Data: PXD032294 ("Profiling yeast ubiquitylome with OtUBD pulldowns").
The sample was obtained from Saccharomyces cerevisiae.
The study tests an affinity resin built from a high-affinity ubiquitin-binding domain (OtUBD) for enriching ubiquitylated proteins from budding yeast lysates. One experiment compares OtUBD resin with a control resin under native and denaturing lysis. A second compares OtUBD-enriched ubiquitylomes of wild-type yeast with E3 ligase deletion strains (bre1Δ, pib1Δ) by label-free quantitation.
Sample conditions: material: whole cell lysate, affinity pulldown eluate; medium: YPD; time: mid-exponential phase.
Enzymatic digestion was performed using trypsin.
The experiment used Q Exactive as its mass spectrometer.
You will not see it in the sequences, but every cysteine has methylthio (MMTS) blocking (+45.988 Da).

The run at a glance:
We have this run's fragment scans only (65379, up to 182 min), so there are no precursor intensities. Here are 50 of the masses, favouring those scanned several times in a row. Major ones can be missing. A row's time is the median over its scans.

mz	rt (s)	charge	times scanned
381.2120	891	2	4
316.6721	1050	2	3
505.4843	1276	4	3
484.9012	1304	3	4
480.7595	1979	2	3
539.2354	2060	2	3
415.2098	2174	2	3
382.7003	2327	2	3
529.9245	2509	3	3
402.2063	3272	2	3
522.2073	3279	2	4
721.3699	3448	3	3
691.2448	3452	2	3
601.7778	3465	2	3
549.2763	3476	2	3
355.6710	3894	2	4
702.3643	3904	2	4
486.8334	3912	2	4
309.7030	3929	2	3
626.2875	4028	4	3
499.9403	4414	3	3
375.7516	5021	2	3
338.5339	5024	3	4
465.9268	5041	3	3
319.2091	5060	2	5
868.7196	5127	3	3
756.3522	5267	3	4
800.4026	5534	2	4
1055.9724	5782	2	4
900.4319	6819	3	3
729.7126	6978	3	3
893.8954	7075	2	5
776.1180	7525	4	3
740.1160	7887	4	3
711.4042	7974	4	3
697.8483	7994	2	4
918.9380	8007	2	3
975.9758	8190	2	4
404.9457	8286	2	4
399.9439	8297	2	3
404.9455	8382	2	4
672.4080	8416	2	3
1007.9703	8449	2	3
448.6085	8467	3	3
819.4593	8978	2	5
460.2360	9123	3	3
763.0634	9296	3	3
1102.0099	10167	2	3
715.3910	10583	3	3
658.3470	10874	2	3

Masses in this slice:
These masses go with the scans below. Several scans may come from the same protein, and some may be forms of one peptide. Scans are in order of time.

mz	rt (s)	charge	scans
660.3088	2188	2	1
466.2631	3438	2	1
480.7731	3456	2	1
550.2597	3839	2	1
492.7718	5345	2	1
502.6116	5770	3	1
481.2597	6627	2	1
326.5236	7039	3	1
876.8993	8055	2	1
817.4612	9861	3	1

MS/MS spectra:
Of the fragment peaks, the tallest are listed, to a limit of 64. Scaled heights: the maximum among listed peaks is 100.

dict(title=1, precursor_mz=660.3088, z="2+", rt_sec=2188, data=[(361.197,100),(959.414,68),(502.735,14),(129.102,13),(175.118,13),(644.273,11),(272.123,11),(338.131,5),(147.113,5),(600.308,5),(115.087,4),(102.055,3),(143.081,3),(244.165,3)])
Peptide candidates: unknown

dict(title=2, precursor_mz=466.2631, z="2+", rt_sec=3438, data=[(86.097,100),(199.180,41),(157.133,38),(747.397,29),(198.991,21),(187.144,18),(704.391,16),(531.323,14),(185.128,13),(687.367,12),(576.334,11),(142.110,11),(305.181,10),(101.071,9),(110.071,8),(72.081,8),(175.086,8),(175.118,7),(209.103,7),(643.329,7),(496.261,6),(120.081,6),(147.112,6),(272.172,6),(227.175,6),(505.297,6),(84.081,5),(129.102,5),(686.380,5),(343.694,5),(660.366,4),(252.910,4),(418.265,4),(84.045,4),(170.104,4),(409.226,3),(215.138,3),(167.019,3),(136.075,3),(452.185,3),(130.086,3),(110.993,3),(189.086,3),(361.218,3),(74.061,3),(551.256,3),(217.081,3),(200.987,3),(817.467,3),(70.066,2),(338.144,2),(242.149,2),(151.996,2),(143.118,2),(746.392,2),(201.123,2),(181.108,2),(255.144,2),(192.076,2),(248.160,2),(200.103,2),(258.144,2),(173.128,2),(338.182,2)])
Peptide candidates:
1. AISEGLVSR, confident
What each peak is: 175.12 = y1, 361.22 = y3, 531.32 = y5, 660.37 = y6, 747.40 = y7, 185.13 = b2, 157.13 = a2, 173.13 = internal IS-CO, 189.09 = internal SE-CO, 201.12 = internal IS, 217.08 = internal SE, 72.08 = immonium V, 84.05 = immonium E-H2O, 86.10 = immonium L/I
Probable second peptide in the scan: LIQASIGTK/2 at m/z 465.78, with 147.11 = y1, 227.18 = b2, 248.16 = y2, 305.18 = y3, 418.27 = y4, 505.30 = y5, 576.33 = y6, 704.39 = y7

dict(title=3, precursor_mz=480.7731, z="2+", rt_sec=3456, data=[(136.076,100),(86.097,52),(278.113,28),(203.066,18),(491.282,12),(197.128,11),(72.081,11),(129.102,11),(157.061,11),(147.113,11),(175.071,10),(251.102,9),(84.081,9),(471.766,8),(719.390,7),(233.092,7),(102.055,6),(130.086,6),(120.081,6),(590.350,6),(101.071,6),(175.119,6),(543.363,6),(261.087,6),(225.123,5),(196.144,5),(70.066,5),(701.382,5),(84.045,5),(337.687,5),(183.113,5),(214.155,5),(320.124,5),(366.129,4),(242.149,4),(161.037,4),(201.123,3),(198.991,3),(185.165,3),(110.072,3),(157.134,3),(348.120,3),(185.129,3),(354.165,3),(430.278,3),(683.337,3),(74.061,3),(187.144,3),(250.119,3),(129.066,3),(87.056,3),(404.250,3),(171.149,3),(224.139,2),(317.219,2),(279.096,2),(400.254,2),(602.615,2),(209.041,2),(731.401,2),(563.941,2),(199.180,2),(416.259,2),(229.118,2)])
Peptide candidates:
1. QLEVSSGIK, confident
What each peak is: 147.11 = y1, 317.22 = y3, 404.25 = y4, 491.28 = y5, 590.35 = y6, 719.39 = y7, 242.15 = b2, 129.10 = y1-H2O, 130.09 = y1-NH3, 701.38 = y7-H2O, 224.14 = b2-H2O, 225.12 = b2-NH3, 354.17 = b3-NH3, 683.34 = b7-H2O, 101.07 = a1, 214.16 = a2, 471.77 = precursor-H2O^2, 72.08 = immonium V, 84.05 = immonium E-H2O, 84.08 = immonium K-NH3, 86.10 = immonium L/I, 102.06 = immonium E

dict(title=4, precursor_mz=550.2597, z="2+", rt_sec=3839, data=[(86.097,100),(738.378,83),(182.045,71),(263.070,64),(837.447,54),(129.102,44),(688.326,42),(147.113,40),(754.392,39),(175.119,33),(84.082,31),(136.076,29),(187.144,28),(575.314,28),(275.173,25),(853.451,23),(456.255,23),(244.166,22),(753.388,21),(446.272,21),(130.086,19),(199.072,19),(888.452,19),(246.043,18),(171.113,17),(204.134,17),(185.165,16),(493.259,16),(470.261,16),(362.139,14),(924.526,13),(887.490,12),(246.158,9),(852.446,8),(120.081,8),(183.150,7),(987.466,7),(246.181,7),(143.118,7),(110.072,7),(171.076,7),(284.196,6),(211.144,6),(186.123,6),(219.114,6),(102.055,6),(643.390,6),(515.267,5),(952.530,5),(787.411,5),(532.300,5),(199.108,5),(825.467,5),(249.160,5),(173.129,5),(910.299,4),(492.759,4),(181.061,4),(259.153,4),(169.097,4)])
Peptide candidates:
1. DM[Oxidation]VYESALR, confident
What each peak is: 175.12 = y1, 446.27 = y4, 575.31 = y5, 738.38 = y6, 837.45 = y7, 263.07 = b2, 362.14 = b3, 199.07 = b2-CH4SO, 86.10 = immonium L/I, 102.06 = immonium E, 136.08 = immonium Y

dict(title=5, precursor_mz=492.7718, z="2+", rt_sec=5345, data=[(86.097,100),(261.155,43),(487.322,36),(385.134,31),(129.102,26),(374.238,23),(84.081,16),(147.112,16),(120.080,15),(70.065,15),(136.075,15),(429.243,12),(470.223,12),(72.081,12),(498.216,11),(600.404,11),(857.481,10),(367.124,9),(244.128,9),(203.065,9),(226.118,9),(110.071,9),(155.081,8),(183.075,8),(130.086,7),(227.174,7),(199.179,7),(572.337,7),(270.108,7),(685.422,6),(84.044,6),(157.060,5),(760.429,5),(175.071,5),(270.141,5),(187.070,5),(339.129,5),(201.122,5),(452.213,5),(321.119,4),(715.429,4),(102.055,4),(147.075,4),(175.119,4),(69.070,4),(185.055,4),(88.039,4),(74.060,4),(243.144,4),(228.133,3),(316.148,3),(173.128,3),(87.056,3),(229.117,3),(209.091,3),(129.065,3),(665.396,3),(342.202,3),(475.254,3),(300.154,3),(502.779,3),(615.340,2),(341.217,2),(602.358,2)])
Peptide candidates:
1. [Gln->pyro-Glu]-QASDILINK, confident
What each peak is: 147.11 = y1, 261.16 = y2, 374.24 = y3, 487.32 = y4, 600.40 = y5, 715.43 = y6, 183.08 = b2, 270.11 = b3, 385.13 = b4, 498.22 = b5, 129.10 = y1-H2O, 130.09 = y1-NH3, 243.14 = y2-H2O, 244.13 = y2-NH3, 367.12 = b4-H2O, 84.04 = a1, 155.08 = a2, 470.22 = a5, 175.07 = internal SD-CO, 185.06 = internal SD-H2O, 199.18 = internal IL-CO, 201.12 = internal DI-CO, 203.07 = internal SD, 227.17 = internal IL, 228.13 = internal IN, 229.12 = internal DI, 316.15 = internal SDI, 341.22 = internal LIN, 342.20 = internal DIL, 84.08 = immonium K-NH3, 86.10 = immonium L/I, 87.06 = immonium N, 88.04 = immonium D

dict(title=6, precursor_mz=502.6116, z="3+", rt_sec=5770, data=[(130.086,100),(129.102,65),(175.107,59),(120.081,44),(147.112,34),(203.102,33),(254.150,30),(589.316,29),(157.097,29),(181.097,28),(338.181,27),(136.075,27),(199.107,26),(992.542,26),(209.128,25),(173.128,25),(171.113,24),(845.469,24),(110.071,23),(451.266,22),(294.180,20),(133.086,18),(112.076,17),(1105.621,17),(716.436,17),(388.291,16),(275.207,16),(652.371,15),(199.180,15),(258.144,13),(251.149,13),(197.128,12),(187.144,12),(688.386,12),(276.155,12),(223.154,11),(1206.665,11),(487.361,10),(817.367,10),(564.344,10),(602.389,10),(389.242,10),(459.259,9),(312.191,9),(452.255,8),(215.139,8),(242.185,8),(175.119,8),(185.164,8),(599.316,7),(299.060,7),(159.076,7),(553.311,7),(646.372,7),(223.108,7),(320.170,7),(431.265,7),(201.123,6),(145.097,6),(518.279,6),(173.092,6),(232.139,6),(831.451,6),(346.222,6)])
Peptide candidates:
1. TTPTLFENDVIKK, confident
What each peak is: 147.11 = y1, 275.21 = y2, 388.29 = y3, 487.36 = y4, 602.39 = y5, 716.44 = y6, 845.47 = y7, 992.54 = y8, 1105.62 = y9, 553.31 = y9^2, 1206.67 = y10, 652.37 = y11^2, 203.10 = b2, 129.10 = y1-H2O, 130.09 = y1-NH3, 175.11 = a2, 294.18 = internal PTL-H2O, 312.19 = internal PTL, 459.26 = internal PTLF, 120.08 = immonium F

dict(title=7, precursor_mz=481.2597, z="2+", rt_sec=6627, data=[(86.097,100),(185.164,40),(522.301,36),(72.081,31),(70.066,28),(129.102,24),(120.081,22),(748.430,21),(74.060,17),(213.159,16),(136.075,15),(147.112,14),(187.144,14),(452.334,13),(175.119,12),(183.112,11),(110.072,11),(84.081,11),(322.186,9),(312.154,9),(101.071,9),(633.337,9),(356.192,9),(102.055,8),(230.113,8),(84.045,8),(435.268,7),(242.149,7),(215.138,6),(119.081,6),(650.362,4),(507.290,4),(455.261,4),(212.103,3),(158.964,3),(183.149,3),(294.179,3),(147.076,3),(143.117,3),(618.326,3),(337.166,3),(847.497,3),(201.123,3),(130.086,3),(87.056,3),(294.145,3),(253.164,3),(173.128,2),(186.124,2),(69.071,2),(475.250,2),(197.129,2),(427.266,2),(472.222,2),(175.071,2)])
Peptide candidates:
1. [Gln->pyro-Glu]-QVTQSLFR, confident
What each peak is: 175.12 = y1, 322.19 = y2, 435.27 = y3, 522.30 = y4, 650.36 = y5, 312.15 = b3, 633.34 = y5-NH3, 294.15 = b3-H2O, 84.05 = a1, 183.11 = a2, 173.13 = internal VT-CO, 201.12 = internal VT, 212.10 = internal TQ-H2O, 230.11 = internal TQ, 72.08 = immonium V, 74.06 = immonium T, 86.10 = immonium L/I, 101.07 = immonium Q, 120.08 = immonium F

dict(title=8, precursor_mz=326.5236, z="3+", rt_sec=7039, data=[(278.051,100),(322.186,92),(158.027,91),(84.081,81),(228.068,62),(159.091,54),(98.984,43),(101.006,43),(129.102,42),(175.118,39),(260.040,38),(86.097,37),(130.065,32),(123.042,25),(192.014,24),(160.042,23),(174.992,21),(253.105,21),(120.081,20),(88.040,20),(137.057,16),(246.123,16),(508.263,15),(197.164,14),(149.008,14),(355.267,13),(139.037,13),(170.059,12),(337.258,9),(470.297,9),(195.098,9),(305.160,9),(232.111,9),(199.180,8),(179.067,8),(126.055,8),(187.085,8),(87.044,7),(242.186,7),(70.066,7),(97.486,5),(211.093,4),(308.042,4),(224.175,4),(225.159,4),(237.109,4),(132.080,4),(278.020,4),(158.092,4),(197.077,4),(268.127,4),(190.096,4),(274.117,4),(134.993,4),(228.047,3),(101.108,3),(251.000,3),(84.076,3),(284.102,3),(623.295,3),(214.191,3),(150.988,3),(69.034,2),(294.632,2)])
Peptide candidates:
1. KLIDWFR, confident
What each peak is: 175.12 = y1, 322.19 = y2, 508.26 = y3, 623.30 = y4, 242.19 = b2, 355.27 = b3, 470.30 = b4, 158.09 = y1-NH3, 305.16 = y2-NH3, 246.12 = y3-NH3^2, 224.18 = b2-H2O, 225.16 = b2-NH3, 337.26 = b3-H2O, 101.11 = a1, 214.19 = a2, 84.08 = immonium K-NH3, 86.10 = immonium L/I, 88.04 = immonium D, 120.08 = immonium F, 159.09 = immonium W

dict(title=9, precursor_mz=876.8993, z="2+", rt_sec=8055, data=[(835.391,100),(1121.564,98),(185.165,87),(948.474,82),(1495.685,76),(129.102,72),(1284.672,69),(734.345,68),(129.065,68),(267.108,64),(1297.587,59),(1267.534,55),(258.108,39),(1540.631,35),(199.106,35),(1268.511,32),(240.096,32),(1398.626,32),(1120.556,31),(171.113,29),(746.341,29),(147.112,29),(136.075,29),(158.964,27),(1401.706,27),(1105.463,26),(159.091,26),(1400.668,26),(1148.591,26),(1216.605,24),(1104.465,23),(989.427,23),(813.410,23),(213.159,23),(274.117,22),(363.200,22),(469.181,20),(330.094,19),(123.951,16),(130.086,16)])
Peptide candidates:
1. EQPTCSLITGENWTK, confident
What each peak is: 147.11 = y1, 734.35 = y6, 835.39 = y7, 948.47 = y8, 1148.59 = y10, 1297.59 = y11, 1398.63 = y12, 1495.69 = y13, 258.11 = b2, 129.10 = y1-H2O, 130.09 = y1-NH3, 240.10 = b2-H2O, 159.09 = immonium W

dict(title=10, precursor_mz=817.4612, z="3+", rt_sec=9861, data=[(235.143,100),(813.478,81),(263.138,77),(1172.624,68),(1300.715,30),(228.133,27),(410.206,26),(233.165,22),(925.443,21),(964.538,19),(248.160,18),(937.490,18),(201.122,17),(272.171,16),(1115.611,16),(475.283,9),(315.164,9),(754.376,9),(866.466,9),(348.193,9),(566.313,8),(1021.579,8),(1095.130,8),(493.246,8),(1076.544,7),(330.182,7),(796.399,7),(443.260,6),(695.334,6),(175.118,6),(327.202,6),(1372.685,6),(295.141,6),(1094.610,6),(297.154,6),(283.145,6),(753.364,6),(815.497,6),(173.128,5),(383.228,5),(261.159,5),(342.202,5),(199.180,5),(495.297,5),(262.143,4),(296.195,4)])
Peptide candidates:
1. VYFISILNSIKPFDPQINITK, fairly confident
What each peak is: 248.16 = y2, 475.28 = y4, 813.48 = y7, 1172.62 = y10, 1300.72 = y11, 964.54 = y17^2, 1094.61 = y19^2, 263.14 = b2, 410.21 = b3, 235.14 = a2, 173.13 = internal IS-CO, 201.12 = internal IS, 228.13 = internal LN, 233.17 = internal FI-CO, 261.16 = internal FI, 297.15 = internal LNS-H2O, 315.16 = internal LNS, 348.19 = internal FIS, 443.26 = internal NSIK

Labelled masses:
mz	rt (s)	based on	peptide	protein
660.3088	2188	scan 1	not assigned	-
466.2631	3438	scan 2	AISEGLVSR	GRE3
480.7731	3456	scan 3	QLEVSSGIK	HEM1
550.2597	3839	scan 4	DM[Oxidation]VYESALR	OPI3
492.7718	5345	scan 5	[Gln->pyro-Glu]-QASDILINK	HEM1
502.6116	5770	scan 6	TTPTLFENDVIKK	GRE3
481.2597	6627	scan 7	[Gln->pyro-Glu]-QVTQSLFR	EXO70
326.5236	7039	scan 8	KLIDWFR	HEM1
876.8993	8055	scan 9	EQPTCSLITGENWTK	OPI3
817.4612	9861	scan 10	VYFISILNSIKPFDPQINITK	EXO70

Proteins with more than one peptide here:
- Scans 2 and 6: 2 peptides of NADPH-dependent aldose reductase GRE3 (GRE3, P38715). These scans cover residues 62-70 and 236-248 of its 327 residues.
- Scans 3, 5 and 8: 3 peptides of 5-aminolevulinate synthase, mitochondrial (HEM1, P09950). These scans cover residues 351-357, 432-440 and 539-547 of its 548 residues.
- Scans 4 and 9: 2 peptides of Phosphatidyl-N-methylethanolamine N-methyltransferase (OPI3, P05375). These scans cover residues 76-99 of its 206 residues.
- Scans 7 and 10: 2 peptides of Exocyst complex component EXO70 (EXO70, P19658). These scans cover residues 147-167 and 339-346 of its 623 residues.